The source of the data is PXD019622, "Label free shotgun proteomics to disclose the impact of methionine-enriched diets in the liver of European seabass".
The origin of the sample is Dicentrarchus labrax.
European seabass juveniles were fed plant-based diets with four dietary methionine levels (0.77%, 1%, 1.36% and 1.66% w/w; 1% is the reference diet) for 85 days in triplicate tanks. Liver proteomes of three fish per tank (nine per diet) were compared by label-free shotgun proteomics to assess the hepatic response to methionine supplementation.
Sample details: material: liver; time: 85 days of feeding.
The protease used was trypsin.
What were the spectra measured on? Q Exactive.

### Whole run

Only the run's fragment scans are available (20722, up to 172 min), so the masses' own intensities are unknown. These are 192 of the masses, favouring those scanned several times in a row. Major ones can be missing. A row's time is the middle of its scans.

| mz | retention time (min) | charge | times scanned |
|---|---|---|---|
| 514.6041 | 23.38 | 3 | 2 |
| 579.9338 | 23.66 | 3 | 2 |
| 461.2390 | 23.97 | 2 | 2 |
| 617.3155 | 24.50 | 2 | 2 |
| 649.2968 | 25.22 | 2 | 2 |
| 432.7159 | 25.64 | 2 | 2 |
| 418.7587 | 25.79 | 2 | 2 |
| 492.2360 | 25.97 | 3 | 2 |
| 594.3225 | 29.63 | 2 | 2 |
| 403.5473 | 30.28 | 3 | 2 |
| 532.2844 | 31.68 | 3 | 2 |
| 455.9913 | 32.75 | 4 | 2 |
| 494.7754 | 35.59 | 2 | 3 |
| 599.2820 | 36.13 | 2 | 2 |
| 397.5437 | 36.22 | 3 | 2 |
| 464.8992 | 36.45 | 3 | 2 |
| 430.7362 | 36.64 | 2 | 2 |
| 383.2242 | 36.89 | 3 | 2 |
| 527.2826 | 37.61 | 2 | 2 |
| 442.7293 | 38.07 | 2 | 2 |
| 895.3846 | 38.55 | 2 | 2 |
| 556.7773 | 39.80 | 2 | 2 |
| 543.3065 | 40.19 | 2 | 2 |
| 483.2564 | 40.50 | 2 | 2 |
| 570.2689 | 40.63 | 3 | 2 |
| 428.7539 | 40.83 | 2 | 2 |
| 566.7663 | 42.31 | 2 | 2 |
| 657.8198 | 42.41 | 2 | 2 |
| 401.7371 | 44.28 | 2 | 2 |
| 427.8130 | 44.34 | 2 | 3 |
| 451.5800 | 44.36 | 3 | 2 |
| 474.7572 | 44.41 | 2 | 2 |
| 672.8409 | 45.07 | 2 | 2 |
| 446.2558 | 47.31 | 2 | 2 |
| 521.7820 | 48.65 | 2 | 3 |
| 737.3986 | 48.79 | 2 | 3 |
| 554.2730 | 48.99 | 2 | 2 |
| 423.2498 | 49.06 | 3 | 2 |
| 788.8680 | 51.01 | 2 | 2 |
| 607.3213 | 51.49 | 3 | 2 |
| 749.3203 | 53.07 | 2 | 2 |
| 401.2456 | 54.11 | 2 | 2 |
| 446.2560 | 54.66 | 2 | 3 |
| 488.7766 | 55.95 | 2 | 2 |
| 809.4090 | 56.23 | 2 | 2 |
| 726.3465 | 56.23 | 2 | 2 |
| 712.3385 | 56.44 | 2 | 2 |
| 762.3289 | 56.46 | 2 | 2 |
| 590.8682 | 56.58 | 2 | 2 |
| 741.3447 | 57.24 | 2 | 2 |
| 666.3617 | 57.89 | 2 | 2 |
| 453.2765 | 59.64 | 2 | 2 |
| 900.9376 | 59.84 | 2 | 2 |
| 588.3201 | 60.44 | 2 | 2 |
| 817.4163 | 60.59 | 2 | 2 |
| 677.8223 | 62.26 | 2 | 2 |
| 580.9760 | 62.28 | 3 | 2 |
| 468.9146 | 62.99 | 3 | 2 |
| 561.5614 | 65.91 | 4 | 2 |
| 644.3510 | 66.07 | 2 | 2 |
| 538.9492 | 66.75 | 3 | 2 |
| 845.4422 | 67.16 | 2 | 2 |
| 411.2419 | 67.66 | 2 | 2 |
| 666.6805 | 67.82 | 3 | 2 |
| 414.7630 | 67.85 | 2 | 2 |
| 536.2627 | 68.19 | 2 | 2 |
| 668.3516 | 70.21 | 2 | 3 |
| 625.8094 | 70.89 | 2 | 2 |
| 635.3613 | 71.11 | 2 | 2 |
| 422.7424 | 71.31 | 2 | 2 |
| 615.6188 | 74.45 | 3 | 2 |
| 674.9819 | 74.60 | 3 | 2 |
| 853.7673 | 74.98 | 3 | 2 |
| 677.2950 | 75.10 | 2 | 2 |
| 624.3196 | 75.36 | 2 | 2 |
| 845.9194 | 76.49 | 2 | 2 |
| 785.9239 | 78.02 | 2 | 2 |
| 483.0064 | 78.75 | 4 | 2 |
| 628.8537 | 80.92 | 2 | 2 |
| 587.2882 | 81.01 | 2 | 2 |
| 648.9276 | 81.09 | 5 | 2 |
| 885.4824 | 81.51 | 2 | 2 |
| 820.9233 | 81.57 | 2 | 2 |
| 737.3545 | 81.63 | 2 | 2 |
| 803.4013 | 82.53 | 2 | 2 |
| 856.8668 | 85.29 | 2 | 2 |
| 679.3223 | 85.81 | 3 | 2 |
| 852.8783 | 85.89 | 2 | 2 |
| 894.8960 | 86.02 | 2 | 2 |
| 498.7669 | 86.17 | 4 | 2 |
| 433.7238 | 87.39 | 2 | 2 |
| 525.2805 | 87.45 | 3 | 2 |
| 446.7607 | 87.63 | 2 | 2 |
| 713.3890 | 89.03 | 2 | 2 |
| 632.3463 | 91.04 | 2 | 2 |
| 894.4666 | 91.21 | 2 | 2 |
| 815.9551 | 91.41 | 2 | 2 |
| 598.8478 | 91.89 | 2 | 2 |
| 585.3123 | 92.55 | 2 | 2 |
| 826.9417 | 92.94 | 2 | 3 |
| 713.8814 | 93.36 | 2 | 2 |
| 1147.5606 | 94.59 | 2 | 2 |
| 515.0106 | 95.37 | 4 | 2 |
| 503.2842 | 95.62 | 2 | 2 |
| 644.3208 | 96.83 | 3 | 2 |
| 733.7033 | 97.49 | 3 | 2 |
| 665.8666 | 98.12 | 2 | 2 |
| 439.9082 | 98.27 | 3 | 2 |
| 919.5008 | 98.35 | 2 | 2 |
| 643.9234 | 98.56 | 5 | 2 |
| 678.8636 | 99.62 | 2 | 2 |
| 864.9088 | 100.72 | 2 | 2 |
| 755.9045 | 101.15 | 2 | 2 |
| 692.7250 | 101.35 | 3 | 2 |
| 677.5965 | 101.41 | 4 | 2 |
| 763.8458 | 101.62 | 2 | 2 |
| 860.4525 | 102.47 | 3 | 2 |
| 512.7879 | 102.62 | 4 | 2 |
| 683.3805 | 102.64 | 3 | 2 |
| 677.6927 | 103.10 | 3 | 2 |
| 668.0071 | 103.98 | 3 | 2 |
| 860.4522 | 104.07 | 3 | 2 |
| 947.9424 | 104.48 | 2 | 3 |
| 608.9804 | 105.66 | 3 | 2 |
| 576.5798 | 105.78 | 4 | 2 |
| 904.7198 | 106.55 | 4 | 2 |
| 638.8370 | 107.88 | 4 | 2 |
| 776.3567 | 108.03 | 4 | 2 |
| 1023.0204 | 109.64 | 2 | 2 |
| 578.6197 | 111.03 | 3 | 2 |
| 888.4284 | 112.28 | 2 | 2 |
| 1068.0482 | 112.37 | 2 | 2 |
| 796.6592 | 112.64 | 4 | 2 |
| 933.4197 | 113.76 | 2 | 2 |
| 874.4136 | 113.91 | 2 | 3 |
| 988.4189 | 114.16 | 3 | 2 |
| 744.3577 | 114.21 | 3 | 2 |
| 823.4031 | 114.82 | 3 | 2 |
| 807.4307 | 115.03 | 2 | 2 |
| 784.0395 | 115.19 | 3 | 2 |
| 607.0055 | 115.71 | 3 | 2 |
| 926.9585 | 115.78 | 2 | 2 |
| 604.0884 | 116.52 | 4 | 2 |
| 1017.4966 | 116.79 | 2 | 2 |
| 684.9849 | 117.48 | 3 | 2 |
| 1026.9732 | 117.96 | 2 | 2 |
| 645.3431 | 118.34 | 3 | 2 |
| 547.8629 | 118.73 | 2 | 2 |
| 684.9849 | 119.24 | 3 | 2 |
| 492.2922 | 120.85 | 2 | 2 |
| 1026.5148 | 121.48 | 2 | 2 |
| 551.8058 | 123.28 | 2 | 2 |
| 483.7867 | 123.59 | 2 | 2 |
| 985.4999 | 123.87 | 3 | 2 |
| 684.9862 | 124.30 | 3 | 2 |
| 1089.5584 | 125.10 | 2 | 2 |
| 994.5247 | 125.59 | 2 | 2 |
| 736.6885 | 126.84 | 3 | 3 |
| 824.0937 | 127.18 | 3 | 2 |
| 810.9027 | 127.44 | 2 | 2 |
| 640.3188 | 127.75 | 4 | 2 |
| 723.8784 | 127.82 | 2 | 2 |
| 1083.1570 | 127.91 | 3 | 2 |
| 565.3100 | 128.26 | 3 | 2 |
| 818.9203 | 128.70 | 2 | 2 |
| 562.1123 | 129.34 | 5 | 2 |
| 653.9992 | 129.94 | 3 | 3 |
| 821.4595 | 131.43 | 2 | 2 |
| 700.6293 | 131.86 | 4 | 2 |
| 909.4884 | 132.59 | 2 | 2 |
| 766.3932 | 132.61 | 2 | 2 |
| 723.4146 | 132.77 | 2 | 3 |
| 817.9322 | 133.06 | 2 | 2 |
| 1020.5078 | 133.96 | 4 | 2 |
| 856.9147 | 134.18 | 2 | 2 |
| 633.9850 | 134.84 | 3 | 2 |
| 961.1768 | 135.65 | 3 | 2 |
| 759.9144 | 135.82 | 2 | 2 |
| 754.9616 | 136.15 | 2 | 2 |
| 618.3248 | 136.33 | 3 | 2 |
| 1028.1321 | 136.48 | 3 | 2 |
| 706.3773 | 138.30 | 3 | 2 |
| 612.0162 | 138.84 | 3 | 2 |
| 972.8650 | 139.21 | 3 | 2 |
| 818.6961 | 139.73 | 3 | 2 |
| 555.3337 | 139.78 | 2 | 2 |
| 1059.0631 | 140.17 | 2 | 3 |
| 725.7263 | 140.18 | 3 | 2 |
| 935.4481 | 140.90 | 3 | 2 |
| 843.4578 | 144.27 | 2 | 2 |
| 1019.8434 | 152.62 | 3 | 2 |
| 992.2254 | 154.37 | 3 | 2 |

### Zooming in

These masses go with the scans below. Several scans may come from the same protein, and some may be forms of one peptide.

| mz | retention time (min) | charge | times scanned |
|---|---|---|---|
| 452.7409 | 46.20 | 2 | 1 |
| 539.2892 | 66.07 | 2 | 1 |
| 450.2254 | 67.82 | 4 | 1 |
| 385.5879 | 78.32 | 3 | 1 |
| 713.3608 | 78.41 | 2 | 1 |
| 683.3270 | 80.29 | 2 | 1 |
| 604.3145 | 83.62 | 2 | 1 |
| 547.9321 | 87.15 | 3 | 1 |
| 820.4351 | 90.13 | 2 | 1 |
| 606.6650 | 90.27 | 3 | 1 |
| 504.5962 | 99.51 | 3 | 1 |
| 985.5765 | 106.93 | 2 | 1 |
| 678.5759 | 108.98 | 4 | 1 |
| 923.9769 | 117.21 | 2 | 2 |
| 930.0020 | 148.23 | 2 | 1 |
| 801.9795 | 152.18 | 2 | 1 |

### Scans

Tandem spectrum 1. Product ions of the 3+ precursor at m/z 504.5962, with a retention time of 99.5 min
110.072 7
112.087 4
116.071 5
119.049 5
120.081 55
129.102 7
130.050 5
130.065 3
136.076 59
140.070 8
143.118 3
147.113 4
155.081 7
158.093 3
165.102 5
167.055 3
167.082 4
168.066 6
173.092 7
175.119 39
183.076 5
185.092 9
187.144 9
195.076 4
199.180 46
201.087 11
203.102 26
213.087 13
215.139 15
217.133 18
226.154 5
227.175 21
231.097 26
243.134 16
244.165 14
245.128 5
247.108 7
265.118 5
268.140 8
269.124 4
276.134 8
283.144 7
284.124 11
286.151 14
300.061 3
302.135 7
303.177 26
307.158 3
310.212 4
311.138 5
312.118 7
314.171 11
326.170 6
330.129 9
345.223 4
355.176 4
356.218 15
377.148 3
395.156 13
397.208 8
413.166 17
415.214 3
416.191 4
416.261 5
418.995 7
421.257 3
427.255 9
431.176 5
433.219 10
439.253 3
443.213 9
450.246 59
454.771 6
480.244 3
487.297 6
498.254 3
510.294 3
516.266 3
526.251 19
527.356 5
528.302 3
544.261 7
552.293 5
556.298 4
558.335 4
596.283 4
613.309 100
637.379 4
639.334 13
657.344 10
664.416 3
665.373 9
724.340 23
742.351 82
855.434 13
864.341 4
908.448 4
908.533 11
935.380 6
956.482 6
Peak identities:
175.119 → y1 +R
303.177 → y2 +Q
450.246 → y3 +F
613.309 → y4 +Y
307.158 → y4(2+)
742.351 → y5 +E
855.434 → y6 +L
956.482 → y7 +T
227.175 → b2 +II
356.218 → b3 +E
427.255 → b4 +A
556.298 → b5 +E
657.344 → b6 +T
158.093 → y1-17
286.151 → y2-17
433.219 → y3-17
596.283 → y4-17
724.340 → y5-18
639.334 → b6-18
199.180 → a2
528.302 → a5
173.092 → int(EA-28)
183.076 → int(EA-18)
187.144 → int(TL-28)
201.087 → int(EA)
203.102 → int(ET-28)
213.087 → int(ET-18)
215.139 → int(TL)
231.097 → int(ET)
243.134 → int(IE)
276.134 → int(FQ)
283.144 → int(YF-28)
284.124 → int(AET-18)
302.135 → int(AET)
311.138 → int(YF)
312.118 → int(EAE-18)
314.171 → int(IEA)
330.129 → int(EAE)
431.176 → int(EAET)
443.213 → int(IEAE)
112.087 → Imm-R-17
120.081 → Imm-F
136.076 → Imm-Y
Leading candidate: IIEAETLEYFQR (99%)

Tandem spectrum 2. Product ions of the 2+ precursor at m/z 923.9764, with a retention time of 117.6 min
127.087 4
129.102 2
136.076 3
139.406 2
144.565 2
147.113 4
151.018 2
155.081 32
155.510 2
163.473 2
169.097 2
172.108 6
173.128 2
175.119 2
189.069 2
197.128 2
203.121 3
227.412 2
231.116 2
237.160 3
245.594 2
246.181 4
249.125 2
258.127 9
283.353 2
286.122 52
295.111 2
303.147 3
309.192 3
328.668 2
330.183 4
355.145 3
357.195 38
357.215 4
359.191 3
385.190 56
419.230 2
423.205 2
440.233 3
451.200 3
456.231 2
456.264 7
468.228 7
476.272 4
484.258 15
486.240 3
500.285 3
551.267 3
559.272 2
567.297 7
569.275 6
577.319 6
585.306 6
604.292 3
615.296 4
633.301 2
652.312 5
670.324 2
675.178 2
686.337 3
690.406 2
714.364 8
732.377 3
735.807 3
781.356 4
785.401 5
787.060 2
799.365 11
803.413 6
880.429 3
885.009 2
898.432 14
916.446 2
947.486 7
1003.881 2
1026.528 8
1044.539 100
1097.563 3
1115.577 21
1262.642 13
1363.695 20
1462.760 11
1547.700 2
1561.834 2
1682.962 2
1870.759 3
Peak identities:
147.113 → y1 +K
246.181 → y2 +V
476.272 → y4 +TE
577.319 → y5 +T
690.406 → y6 +L
947.486 → y8 +PC[Carbamidomethyl]
1044.539 → y9 +P
1115.577 → y10 +A
1262.642 → y11 +F
1363.695 → y12 +T
1462.760 → y13 +V
1561.834 → y14 +V
155.081 → b2 +PG
286.122 → b3 +M
385.190 → b4 +V
484.258 → b5 +V
585.306 → b6 +T
732.377 → b7 +F
803.413 → b8 +A
129.102 → y1-18
357.215 → y3-18
1026.528 → y9-18
1097.563 → y10-18
567.297 → b6-18
714.364 → b7-18
785.401 → b8-18
127.087 → a2
258.127 → a3
357.195 → a4
456.264 → a5
169.097 → int(AP)
189.069 → int(GM)
203.121 → int(MV-28)
231.116 → int(MV)
249.125 → int(TF)
330.183 → int(MVV)
355.145 → int(PPC[Carbamidomethyl])
419.230 → int(VTFA)
468.228 → int(PPC[Carbamidomethyl]L)
569.275 → int(PPC[Carbamidomethyl]LT)
670.324 → int(PPC[Carbamidomethyl]LTT)
Leading candidate: PGMVVTFAPPC[Carbamidomethyl]LTTEVK (90%)

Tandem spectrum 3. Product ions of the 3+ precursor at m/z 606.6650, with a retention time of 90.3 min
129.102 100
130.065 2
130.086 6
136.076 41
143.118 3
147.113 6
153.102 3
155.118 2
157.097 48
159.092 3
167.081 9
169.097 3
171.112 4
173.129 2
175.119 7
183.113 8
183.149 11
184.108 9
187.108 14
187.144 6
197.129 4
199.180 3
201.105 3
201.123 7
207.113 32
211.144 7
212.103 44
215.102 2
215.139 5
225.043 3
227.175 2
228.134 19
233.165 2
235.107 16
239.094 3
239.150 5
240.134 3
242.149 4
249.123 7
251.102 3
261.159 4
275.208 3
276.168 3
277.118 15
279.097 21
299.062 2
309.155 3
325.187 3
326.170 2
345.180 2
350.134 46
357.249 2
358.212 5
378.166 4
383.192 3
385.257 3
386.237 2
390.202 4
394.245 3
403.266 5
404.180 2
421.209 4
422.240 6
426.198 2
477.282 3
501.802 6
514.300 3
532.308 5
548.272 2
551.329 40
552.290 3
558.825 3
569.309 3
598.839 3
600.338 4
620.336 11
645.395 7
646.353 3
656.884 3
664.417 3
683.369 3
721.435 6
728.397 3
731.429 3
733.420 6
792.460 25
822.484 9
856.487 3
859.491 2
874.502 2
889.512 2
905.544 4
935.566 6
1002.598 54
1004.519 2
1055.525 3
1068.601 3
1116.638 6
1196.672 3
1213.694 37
Peak identities:
147.113 → y1 +K
275.208 → y2 +K
403.266 → y3 +Q
532.308 → y4 +E
645.395 → y5 +L
792.460 → y6 +F
905.544 → y7 +I
1002.598 → y8 +P
501.802 → y8(2+)
1116.638 → y9 +N
558.825 → y9(2+)
1213.694 → y10 +P
656.884 → y11(2+) +V
157.097 → b2 +GV
228.134 → b3 +A
130.086 → y1-17
385.257 → y3-18
386.237 → y3-17
514.300 → y4-18
1196.672 → y10-17
598.839 → y10-17(2+)
129.102 → a2
143.118 → int(VA-28)
171.112 → int(VA)
183.149 → int(PI-28)
184.108 → int(PN-28)
187.108 → int(DV-28)
197.129 → int(VP)
207.113 → int(AY-28)
211.144 → int(PI)
212.103 → int(PN)
215.102 → int(DV)
233.165 → int(IF-28)
235.107 → int(AY)
251.102 → int(YD-28)
261.159 → int(IF)
279.097 → int(YD)
309.155 → int(PNP)
325.187 → int(NPI)
350.134 → int(AYD)
358.212 → int(PIF)
378.166 → int(YDV)
390.202 → int(FLE)
422.240 → int(PNPI)
426.198 → int(DVPN)
569.309 → int(PNPIF)
600.338 → int(PIFLE)
728.397 → int(PIFLEQ)
136.076 → Imm-Y
Leading candidate: GVAYDVPNPIFLEQKK (99%)

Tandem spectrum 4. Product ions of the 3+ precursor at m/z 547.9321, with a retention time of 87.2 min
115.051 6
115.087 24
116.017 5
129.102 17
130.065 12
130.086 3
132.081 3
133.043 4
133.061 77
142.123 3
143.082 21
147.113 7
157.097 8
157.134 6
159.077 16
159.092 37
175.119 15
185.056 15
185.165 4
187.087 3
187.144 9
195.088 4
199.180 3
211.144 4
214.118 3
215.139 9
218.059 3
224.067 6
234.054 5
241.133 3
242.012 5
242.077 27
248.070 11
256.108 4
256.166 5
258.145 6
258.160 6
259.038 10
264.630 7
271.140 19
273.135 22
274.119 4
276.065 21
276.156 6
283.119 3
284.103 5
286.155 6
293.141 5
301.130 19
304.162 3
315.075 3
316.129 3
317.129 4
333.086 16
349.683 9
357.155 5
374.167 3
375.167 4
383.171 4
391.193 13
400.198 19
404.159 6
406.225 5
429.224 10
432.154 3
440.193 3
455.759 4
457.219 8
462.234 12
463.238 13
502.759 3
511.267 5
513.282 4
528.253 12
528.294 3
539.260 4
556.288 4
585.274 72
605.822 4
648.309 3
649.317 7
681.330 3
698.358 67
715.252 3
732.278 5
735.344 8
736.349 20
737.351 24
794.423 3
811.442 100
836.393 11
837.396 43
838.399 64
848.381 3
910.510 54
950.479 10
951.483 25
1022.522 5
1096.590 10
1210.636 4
Peak identities:
175.119 → y1 +R
304.162 → y2 +E
391.193 → y3 +S
528.253 → y4 +H
264.630 → y4(2+)
585.274 → y5 +G
293.141 → y5(2+)
698.358 → y6 +L
349.683 → y6(2+)
811.442 → y7 +I
406.225 → y7(2+)
910.510 → y8 +V
455.759 → y8(2+)
1096.590 → y9 +W
1210.636 → y10 +N
605.822 → y10(2+)
276.065 → b2 +DC[Carbamidomethyl]
333.086 → b3 +G
432.154 → b4 +V
732.278 → b6 +NW
374.167 → y3-17
681.330 → y6-17
794.423 → y7-17
315.075 → b3-18
715.252 → b6-17
248.070 → a2
404.159 → a4
271.140 → int(GVN)
317.129 → int(C[Carbamidomethyl]GV)
400.198 → int(VNW)
457.219 → int(GVNW)
513.282 → int(NWVI)
133.043 → Imm-C(cam)
159.092 → Imm-W
Leading candidate: DC[Carbamidomethyl]GVNWVILGHSER (99%)

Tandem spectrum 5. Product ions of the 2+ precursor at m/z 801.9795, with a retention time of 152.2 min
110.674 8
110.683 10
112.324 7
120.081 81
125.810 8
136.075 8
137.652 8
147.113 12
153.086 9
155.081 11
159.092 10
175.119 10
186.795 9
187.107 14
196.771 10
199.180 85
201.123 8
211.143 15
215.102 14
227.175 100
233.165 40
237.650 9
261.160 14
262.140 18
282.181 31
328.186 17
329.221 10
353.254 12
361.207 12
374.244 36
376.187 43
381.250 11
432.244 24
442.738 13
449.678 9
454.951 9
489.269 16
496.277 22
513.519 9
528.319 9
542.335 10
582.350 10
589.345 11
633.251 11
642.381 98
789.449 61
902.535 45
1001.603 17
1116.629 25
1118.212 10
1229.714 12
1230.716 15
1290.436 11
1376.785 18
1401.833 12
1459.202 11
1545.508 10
Peak identities:
147.113 → y1 +K
262.140 → y2 +D
361.207 → y3 +V
432.244 → y4 +A
642.381 → y6 +PL
789.449 → y7 +F
902.535 → y8 +L
1001.603 → y9 +V
1116.629 → y10 +D
1229.714 → y11 +L
1376.785 → y12 +F
227.175 → b2 +IL
374.244 → b3 +F
199.180 → a2
187.107 → int(DV-28)
211.143 → int(PL)
215.102 → int(DV)
233.165 → int(LF-28)
261.160 → int(LF)
282.181 → int(PLA)
328.186 → int(LDV)
376.187 → int(FLD)
381.250 → int(PLAV)
489.269 → int(LFLD)
496.277 → int(PLAVD)
120.081 → Imm-F
1230.716 → y11+i
Leading candidate: ILFLDVLFPLAVDK (99%)

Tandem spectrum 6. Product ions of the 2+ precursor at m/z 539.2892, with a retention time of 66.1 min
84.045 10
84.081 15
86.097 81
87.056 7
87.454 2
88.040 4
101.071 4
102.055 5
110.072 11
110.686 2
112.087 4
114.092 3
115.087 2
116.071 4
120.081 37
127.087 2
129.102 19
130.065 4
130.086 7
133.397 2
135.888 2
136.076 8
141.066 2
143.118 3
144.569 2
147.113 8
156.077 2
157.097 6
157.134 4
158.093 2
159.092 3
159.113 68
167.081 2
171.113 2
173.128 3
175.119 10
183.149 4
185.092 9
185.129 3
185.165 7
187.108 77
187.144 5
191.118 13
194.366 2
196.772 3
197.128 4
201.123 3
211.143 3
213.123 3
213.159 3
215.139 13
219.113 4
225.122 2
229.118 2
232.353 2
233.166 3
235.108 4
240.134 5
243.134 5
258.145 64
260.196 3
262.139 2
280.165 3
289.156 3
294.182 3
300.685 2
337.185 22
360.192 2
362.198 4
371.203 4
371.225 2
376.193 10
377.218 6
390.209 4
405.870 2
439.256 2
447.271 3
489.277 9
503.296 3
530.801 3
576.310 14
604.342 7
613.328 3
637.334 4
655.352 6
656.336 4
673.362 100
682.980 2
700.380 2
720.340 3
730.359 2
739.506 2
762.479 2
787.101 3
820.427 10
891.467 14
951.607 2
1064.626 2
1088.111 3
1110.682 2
Peak identities:
175.119 → y1 +R
376.193 → y4 +GSG
489.277 → y5 +I
576.310 → y6 +S
673.362 → y7 +P
337.185 → y7(2+)
820.427 → y8 +F
891.467 → y9 +A
187.108 → b2 +SV
258.145 → b3 +A
158.093 → y1-17
655.352 → y7-18
656.336 → y7-17
240.134 → b3-18
159.113 → a2
143.118 → int(VA-28)
157.097 → int(PS-28)
167.081 → int(PS-18)
171.113 → int(VA)
173.128 → int(SI-28)
185.092 → int(PS)
191.118 → int(AF-28)
201.123 → int(SI)
219.113 → int(AF)
86.097 → Imm-L/I
112.087 → Imm-R-17
120.081 → Imm-F
Leading candidate: SVAFPSIGSGR (99%)

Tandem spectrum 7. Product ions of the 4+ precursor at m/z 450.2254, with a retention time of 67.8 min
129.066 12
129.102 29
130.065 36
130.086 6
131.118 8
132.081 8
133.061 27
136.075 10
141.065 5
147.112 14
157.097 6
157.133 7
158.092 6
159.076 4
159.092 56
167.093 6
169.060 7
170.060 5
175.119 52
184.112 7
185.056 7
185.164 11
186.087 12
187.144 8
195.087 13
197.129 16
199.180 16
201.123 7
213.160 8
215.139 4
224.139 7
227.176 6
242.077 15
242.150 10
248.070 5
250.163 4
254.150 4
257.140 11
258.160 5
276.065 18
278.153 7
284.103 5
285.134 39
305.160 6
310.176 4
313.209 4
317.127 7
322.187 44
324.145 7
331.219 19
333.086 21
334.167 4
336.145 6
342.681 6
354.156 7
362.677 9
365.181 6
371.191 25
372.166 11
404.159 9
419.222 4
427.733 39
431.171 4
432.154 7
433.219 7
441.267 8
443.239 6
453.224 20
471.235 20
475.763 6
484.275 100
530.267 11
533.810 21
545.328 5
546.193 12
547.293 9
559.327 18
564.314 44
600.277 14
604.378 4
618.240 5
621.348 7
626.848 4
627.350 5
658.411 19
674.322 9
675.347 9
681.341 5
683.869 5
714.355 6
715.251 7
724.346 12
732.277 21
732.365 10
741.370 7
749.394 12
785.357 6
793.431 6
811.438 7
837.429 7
Relative to scan 4, the neutral mass is about 156.10 Da heavier. The peaks in common include that scan's b2, b3, b4, b6 and y1. Moved by the same mass, divided by the ion's charge: that scan's y3 to 547.293 (y4 here), y4(2+) to 342.681 (y5(2+) here), y5 to 741.370 (y6 here), y5(2+) to 371.191 (y6(2+) here), y6(2+) to 427.733 (y7(2+) here).
Peak identities:
175.119 → y1 +R
331.219 → y2 +R
547.293 → y4 +SE
342.681 → y5(2+) +H
741.370 → y6 +G
371.191 → y6(2+)
427.733 → y7(2+) +L
484.275 → y8(2+) +I
533.810 → y9(2+) +V
626.848 → y10(2+) +W
683.869 → y11(2+) +N
276.065 → b2 +DC[Carbamidomethyl]
333.086 → b3 +G
432.154 → b4 +V
546.193 → b5 +N
732.277 → b6 +W
158.092 → y1-17
313.209 → y2-18
443.239 → y3-17
530.267 → y4-17
334.167 → y5-17(2+)
724.346 → y6-17
362.677 → y6-17(2+)
837.429 → y7-17
419.222 → y7-17(2+)
475.763 → y8-17(2+)
715.251 → b6-17
248.070 → a2
404.159 → a4
129.102 → int(GV-28)
157.097 → int(GV)
167.093 → int(GH-28)
185.164 → int(VI-28)
195.087 → int(GH)
199.180 → int(IL-28)
213.160 → int(VI)
227.176 → int(IL)
317.127 → int(C[Carbamidomethyl]GV)
431.171 → int(C[Carbamidomethyl]GVN)
159.092 → Imm-W
627.350 → y10(2+)+i
Leading candidate: DC[Carbamidomethyl]GVNWVILGHSERR (99%)

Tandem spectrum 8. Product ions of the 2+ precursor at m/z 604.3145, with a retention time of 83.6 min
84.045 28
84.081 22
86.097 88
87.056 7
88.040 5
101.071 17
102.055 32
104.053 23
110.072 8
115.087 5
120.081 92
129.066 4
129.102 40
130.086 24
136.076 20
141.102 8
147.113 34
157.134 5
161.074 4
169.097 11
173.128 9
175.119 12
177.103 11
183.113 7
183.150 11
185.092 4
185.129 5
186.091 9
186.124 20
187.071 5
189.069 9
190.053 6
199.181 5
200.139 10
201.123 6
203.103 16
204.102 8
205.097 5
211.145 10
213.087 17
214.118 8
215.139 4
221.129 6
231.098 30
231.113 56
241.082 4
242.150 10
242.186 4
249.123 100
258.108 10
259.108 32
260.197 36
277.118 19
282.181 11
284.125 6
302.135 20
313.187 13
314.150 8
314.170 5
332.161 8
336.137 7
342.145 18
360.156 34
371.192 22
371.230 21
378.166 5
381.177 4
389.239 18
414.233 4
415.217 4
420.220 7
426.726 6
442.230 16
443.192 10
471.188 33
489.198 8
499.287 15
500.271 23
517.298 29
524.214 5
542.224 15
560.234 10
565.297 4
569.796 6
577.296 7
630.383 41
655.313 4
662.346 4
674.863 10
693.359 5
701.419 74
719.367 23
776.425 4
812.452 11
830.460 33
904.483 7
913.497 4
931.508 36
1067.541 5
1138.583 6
Peak identities:
147.113 → y1 +K
260.197 → y2 +L
389.239 → y3 +E
517.298 → y4 +Q
630.383 → y5 +L
701.419 → y6 +A
830.460 → y7 +E
931.508 → y8 +T
277.118 → b2 +EF
378.166 → b3 +T
129.102 → y1-18
130.086 → y1-17
242.186 → y2-18
371.230 → y3-18
499.287 → y4-18
500.271 → y4-17
812.452 → y7-18
913.497 → y8-18
259.108 → b2-18
360.156 → b3-18
489.198 → b4-18
560.234 → b5-18
102.055 → a1
249.123 → a2
157.134 → int(AL-28)
185.129 → int(AL)
203.103 → int(TE-28)
213.087 → int(TE-18)
231.098 → int(TE)
242.150 → int(LQ)
258.108 → int(QE)
284.125 → int(TEA-18)
302.135 → int(TEA)
313.187 → int(ALQ)
314.170 → int(EAL)
371.192 → int(LQE)
415.217 → int(TEAL)
442.230 → int(EALQ)
84.045 → Imm-E-18
84.081 → Imm-K-17
86.097 → Imm-L/I
101.071 → Imm-Q
120.081 → Imm-F
Leading candidate: EFTEALQELK (99%)

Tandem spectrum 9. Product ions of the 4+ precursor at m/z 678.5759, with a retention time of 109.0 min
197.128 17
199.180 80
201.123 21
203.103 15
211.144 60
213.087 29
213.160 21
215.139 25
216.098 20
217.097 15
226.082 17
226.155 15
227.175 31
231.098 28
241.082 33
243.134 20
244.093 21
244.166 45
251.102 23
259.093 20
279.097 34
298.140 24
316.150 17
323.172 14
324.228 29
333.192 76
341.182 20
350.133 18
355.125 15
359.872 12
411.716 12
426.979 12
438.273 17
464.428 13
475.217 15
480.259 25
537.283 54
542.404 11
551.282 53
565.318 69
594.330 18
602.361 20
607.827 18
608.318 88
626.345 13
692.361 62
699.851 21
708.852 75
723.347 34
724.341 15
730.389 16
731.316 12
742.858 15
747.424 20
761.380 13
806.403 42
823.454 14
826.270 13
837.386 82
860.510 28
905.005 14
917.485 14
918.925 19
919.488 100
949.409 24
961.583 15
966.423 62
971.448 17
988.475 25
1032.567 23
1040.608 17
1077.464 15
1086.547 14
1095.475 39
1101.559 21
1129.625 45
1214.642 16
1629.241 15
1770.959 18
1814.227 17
Peak identities:
333.192 → y2 +WK
480.259 → y3 +F
537.283 → y4 +G
608.318 → y5 +A
723.347 → y6 +D
837.386 → y7 +N
966.423 → y8 +E
1095.475 → y9 +E
226.155 → b2 +KP
341.182 → b3 +D
730.389 → b6 +KFN
988.475 → b8 +EE
1101.559 → b9 +L
551.282 → b9(2+)
1214.642 → b10 +L
607.827 → b10(2+)
708.852 → b12(2+) +SD
949.409 → y8-17
1077.464 → y9-18
323.172 → b3-18
971.448 → b8-17
699.851 → b12-18(2+)
244.093 → int(DAG)
298.140 → int(LSD-18)
316.150 → int(LSD)
Leading candidate: KPDKFNEELLSDVTEENDAGFWK (99%)

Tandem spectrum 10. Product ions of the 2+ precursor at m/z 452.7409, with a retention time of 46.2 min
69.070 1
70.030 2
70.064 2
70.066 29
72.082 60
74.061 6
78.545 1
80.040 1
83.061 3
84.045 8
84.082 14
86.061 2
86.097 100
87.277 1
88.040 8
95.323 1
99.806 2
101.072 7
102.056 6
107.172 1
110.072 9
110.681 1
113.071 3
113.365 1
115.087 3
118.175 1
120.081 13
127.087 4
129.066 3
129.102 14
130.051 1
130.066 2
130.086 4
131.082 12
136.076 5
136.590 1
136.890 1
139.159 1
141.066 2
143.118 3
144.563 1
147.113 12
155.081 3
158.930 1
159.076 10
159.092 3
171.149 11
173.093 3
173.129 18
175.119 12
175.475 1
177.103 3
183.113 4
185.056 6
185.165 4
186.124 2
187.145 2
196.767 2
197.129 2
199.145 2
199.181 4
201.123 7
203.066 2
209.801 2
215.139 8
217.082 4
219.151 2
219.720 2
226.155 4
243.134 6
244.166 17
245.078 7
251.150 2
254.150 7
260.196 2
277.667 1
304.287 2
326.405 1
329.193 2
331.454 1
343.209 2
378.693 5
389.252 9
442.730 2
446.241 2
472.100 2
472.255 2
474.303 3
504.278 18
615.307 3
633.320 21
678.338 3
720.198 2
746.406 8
Peak identities:
175.119 → y1 +R
389.252 → y3 +TL
504.278 → y4 +D
633.320 → y5 +E
746.406 → y6 +L
159.076 → b2 +AS
615.307 → y5-18
141.066 → b2-18
254.150 → b3-18
131.082 → a2
244.166 → a3
74.061 → Imm-T
84.045 → Imm-E-18
86.097 → Imm-L/I
88.040 → Imm-D
102.056 → Imm-E
Leading candidate: ASLEDTLR (98%)

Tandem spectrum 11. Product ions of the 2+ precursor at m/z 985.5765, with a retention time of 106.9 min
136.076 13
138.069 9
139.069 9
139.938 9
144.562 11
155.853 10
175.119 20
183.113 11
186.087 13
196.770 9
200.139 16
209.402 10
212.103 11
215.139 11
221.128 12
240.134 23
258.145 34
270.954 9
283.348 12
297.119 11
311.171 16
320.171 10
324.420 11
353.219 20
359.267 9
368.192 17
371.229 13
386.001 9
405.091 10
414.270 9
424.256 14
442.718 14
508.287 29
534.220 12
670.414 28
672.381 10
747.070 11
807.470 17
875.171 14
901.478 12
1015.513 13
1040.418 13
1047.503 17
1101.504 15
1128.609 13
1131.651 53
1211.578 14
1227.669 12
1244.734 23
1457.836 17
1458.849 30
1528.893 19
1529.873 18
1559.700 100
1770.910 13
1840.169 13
Peak identities:
670.414 → y6
807.470 → y7 +H
1131.651 → y10 +PNI
1244.734 → y11 +L
1457.836 → y14 +GGV
1528.893 → y15 +A
258.145 → b3 +GVT
371.229 → b4 +I
200.139 → y2-18
240.134 → b3-18
353.219 → b4-18
424.256 → b5-18
186.087 → int(AGG)
1458.849 → y14+i
Leading candidate: GVTIAAGGVLPNIHPELLAK (90%)

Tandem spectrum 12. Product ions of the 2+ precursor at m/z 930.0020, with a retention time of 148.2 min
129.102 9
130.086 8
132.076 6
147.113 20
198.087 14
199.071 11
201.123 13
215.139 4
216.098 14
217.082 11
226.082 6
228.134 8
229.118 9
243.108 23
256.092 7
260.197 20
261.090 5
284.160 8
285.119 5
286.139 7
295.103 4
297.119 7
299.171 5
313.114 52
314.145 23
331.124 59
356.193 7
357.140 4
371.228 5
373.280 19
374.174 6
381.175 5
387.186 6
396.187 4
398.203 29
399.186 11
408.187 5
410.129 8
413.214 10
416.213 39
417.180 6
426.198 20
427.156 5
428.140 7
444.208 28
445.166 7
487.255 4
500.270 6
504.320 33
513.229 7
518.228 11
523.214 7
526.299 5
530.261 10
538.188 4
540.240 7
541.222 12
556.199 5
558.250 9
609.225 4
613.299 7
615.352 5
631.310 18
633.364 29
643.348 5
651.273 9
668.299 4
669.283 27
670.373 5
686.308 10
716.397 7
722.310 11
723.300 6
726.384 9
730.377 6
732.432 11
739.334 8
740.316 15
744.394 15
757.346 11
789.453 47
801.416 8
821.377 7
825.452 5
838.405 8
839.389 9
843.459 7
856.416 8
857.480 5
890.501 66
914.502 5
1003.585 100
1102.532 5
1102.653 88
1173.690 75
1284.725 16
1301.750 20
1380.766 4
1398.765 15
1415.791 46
Peak identities:
147.113 → y1 +K
260.197 → y2 +L
373.280 → y3 +L
504.320 → y4 +M
633.364 → y5 +E
732.432 → y6 +V
789.453 → y7 +G
890.501 → y8 +T
1003.585 → y9 +L
1102.653 → y10 +V
1173.690 → y11 +A
1301.750 → y12 +Q
1415.791 → y13 +N
216.098 → b3 +GGT
331.124 → b4 +D
444.208 → b5 +I
558.250 → b6 +N
686.308 → b7 +Q
757.346 → b8 +A
856.416 → b9 +V
129.102 → y1-18
130.086 → y1-17
615.352 → y5-18
1284.725 → y12-17
1398.765 → y13-17
198.087 → b3-18
313.114 → b4-18
426.198 → b5-18
540.240 → b6-18
541.222 → b6-17
668.299 → b7-18
669.283 → b7-17
739.334 → b8-18
740.316 → b8-17
838.405 → b9-18
839.389 → b9-17
416.213 → a5
199.071 → int(TD-18)
201.123 → int(DI-28)
215.139 → int(LT)
217.082 → int(TD)
228.134 → int(IN)
229.118 → int(DI)
243.108 → int(NQ)
261.090 → int(EM)
286.139 → int(GVE)
299.171 → int(QAV)
314.145 → int(NQA)
356.193 → int(INQ)
371.228 → int(VLTG)
374.174 → int(EML)
387.186 → int(GTDI)
413.214 → int(NQAV)
417.180 → int(GVEM)
487.255 → int(EMLL)
Leading candidate: GGTDINQAVLTGVEMLLK (99%)

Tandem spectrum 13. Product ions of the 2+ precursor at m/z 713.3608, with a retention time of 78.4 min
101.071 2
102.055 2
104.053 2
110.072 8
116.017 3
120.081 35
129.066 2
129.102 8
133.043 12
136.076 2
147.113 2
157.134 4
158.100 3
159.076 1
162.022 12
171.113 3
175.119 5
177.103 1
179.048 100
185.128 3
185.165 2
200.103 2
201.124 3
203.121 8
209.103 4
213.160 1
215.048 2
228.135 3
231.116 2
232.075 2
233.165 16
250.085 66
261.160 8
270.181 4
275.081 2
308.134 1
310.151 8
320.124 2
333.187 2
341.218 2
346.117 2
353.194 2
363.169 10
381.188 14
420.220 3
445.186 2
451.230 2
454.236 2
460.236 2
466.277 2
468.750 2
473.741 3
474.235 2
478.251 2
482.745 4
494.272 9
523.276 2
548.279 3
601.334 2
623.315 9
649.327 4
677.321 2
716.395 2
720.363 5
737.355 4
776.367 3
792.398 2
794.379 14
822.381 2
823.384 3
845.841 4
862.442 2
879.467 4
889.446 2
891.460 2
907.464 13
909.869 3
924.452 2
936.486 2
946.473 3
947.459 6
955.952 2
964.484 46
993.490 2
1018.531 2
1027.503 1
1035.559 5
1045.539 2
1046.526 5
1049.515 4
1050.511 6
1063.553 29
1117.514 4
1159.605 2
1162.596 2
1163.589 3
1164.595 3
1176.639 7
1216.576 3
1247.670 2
Peak identities:
179.048 → y1 +C[Carbamidomethyl]
250.085 → y2 +A
363.169 → y3 +I
1045.539 → y10
310.151 → b3 +TAH
381.188 → b4 +A
494.272 → b5 +L
623.315 → b6 +E
737.355 → b7 +N
794.379 → b8 +G
907.464 → b9 +L
454.236 → b9(2+)
964.484 → b10 +G
482.745 → b10(2+)
1063.553 → b11 +V
1176.639 → b12 +I
1247.670 → b13 +A
232.075 → y2-18
776.367 → b8-18
889.446 → b9-18
946.473 → b10-18
947.459 → b10-17
473.741 → b10-18(2+)
474.235 → b10-17(2+)
1046.526 → b11-17
523.276 → b11-18(2+)
1159.605 → b12-17
353.194 → a4
466.277 → a5
879.467 → a9
936.486 → a10
1035.559 → a11
157.134 → int(AL-28)
171.113 → int(GL)
185.128 → int(AL)
185.165 → int(VI-28)
209.103 → int(AH)
213.160 → int(VI)
228.135 → int(GLG)
270.181 → int(LGV)
341.218 → int(GVIA)
451.230 → int(HALE)
102.055 → Imm-E
110.072 → Imm-H
133.043 → Imm-C(cam)
Leading candidate: TAHALENGLGVIAC[Carbamidomethyl] (99%)

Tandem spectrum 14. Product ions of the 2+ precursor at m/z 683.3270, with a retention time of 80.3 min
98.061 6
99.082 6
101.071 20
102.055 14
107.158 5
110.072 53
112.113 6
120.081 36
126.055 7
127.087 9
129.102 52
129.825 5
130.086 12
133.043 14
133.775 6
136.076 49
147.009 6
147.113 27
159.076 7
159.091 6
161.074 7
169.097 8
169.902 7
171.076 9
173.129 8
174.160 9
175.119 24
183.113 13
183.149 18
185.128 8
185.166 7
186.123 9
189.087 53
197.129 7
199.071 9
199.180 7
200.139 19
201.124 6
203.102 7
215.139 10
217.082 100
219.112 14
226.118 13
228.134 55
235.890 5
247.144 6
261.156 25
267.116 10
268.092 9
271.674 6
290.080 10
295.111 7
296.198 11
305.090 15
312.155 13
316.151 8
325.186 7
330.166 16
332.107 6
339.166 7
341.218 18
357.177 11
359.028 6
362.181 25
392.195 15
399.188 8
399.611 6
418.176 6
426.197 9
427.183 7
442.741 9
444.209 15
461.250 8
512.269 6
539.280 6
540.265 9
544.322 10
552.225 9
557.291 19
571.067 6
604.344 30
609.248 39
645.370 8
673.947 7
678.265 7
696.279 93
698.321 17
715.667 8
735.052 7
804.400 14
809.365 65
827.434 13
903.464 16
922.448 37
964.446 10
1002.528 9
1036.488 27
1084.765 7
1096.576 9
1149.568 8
Peak identities:
147.113 → y1 +K
261.156 → y2 +N
392.195 → y3 +M
552.225 → y4 +C[Carbamidomethyl]
609.248 → y5 +G
696.279 → y6 +S
809.365 → y7 +L
922.448 → y8 +L
1036.488 → y9 +N
1149.568 → y10 +L
217.082 → b2 +SE
330.166 → b3 +L
444.209 → b4 +N
557.291 → b5 +L
129.102 → y1-18
130.086 → y1-17
678.265 → y6-18
199.071 → b2-18
312.155 → b3-18
426.197 → b4-18
427.183 → b4-17
539.280 → b5-18
540.265 → b5-17
189.087 → a2
305.090 → int(SGC[Carbamidomethyl])
339.166 → int(ELN-18)
341.218 → int(LNL)
357.177 → int(ELN)
418.176 → int(LSGC[Carbamidomethyl])
102.055 → Imm-E
133.043 → Imm-C(cam)
Leading candidate: SELNLLSGC[Carbamidomethyl]MNK (99%)

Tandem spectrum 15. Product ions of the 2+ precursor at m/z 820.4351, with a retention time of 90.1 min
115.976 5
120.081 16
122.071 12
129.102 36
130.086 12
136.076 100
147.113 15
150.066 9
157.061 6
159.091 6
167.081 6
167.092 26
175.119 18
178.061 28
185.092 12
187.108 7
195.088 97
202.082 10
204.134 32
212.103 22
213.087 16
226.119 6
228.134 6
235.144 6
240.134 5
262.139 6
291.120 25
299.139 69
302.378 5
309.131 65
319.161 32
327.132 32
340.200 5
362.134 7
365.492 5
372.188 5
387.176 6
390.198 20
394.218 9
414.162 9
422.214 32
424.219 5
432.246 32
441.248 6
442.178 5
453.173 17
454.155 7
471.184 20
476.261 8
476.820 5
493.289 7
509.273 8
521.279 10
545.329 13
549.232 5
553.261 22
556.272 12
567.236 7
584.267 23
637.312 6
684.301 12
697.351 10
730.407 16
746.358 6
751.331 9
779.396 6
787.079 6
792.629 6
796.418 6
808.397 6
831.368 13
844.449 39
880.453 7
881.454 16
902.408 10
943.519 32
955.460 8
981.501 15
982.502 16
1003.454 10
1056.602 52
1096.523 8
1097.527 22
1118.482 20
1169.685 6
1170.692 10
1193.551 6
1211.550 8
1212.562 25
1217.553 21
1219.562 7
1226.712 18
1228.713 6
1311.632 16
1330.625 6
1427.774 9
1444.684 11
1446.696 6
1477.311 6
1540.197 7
Peak identities:
147.113 → y1 +K
262.139 → y2 +D
319.161 → y3 +G
432.246 → y4 +I
545.329 → y5 +I
730.407 → y7 +GQ
844.449 → y8 +N
943.519 → y9 +V
1056.602 → y10 +L
1169.685 → y11 +I
1226.712 → y12 +G
1427.774 → y14 +NS
213.087 → b2 +DP
327.132 → b3 +N
414.162 → b4 +S
471.184 → b5 +G
584.267 → b6 +I
697.351 → b7 +L
796.418 → b8 +V
129.102 → y1-18
130.086 → y1-17
453.173 → b5-18
454.155 → b5-17
567.236 → b6-17
779.396 → b8-17
185.092 → a2
299.139 → a3
556.272 → a6
372.188 → int(NSGI)
Leading candidate: DPNSGILVNGQIIGDK (99%)

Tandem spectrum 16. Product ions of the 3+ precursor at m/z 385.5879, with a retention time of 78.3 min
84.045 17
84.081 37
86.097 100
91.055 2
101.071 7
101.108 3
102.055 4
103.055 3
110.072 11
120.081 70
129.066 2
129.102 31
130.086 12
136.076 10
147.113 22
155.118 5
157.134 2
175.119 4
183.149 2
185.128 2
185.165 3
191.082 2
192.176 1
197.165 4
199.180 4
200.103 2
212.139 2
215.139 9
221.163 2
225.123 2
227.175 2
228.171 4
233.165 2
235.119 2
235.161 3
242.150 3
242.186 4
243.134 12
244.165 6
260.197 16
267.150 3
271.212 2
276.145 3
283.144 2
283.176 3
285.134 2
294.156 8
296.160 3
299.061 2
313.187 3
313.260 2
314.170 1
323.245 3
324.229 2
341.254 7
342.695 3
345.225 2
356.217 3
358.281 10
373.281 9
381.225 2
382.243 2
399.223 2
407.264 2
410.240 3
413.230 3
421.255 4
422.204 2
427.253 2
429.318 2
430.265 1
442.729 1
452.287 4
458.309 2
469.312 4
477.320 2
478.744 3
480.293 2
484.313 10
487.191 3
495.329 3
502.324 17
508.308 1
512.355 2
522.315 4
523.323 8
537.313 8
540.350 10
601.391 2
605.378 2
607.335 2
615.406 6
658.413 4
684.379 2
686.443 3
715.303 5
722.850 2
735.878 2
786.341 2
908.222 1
Peak identities:
147.113 → y1 +K
260.197 → y2 +L
373.281 → y3 +L
502.324 → y4 +E
615.406 → y5 +L
686.443 → y6 +A
228.171 → b2 +KV
341.254 → b3 +L
469.312 → b4 +Q
235.161 → b4(2+)
540.350 → b5 +A
129.102 → y1-18
130.086 → y1-17
242.186 → y2-18
484.313 → y4-18
323.245 → b3-18
324.229 → b3-17
452.287 → b4-17
523.323 → b5-17
101.108 → a1
313.260 → a3
512.355 → a5
296.160 → int(ALE-18)
313.187 → int(LQA)
314.170 → int(ALE)
356.217 → int(LEL)
427.253 → int(ALEL)
84.045 → Imm-E-18
84.081 → Imm-K-17
86.097 → Imm-L/I
101.071 → Imm-Q
102.055 → Imm-E
Leading candidate: KVLQALELLK (99%)

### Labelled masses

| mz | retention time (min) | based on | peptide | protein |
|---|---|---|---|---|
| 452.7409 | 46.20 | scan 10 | ASLEDTLR | Keratin 18b (A0A8C4E1D4) (or a close relative) |
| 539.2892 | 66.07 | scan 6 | SVAFPSIGSGR | MacroH2A.1 histone (A0A8C4ESS2) |
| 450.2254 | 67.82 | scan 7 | DC[Carbamidomethyl]GVNWVILGHSERR | tpi1b |
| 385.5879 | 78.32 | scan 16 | KVLQALELLK | Small ribosomal subunit protein eS19 (A0A8P4JYT0) |
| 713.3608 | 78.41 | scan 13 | TAHALENGLGVIAC[Carbamidomethyl] | tpi1b |
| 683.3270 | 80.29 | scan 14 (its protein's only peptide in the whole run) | SELNLLSGC[Carbamidomethyl]MNK | Ig-like domain-containing protein (A0A8C4DRW8) (rests on one peptide) |
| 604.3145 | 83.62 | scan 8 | EFTEALQELK | MacroH2A.1 histone (A0A8C4ESS2) |
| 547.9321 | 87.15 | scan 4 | DC[Carbamidomethyl]GVNWVILGHSER | tpi1b |
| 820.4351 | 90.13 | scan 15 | DPNSGILVNGQIIGDK | ITIH3 |
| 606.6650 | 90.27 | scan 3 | GVAYDVPNPIFLEQKK | Lanosterol 14-alpha demethylase (A0A8P4K4J6) |
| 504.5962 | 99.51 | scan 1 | IIEAETLEYFQR | Lanosterol 14-alpha demethylase (A0A8P4K4J6) |
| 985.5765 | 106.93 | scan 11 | GVTIAAGGVLPNIHPELLAK | MacroH2A.1 histone (A0A8C4ESS2) |
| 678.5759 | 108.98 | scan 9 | KPDKFNEELLSDVTEENDAGFWK | uggt1 |
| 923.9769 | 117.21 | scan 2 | PGMVVTFAPPC[Carbamidomethyl]LTTEVK | Elongation factor 1-alpha (A0A8C4GTH8) |
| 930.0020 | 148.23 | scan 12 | GGTDINQAVLTGVEMLLK | ITIH3 |
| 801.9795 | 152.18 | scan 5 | ILFLDVLFPLAVDK | uggt1 |

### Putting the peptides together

- Scans 1 and 3: 2 peptides of Lanosterol 14-alpha demethylase (A0A8P4K4J6). These scans cover residues 145-160 and 177-188 of its 506 residues.
- Scans 4, 7 and 13: 3 peptides of Triosephosphate isomerase (tpi1b, A0A8C4EEL3). These scans cover residues 84-98 and 112-125 of its 247 residues.
- Scans 5 and 9: 2 peptides of UDP-glucose ceramide glucosyltransferase-like 1 (uggt1, A0A8C4EPZ9). These scans cover residues 1203-1225 and 1332-1345 of its 1538 residues.
- Scans 6, 8 and 11: 3 peptides of MacroH2A.1 histone (LOC127364742, A0A8C4ESS2). These scans cover residues 111-130, 248-257 and 316-326 of its 380 residues.
- Scans 12 and 15: 2 peptides of Inter-alpha-trypsin inhibitor heavy chain H3 (ITIH3, E6ZFW4). These scans cover residues 295-312 and 625-640 of its 836 residues.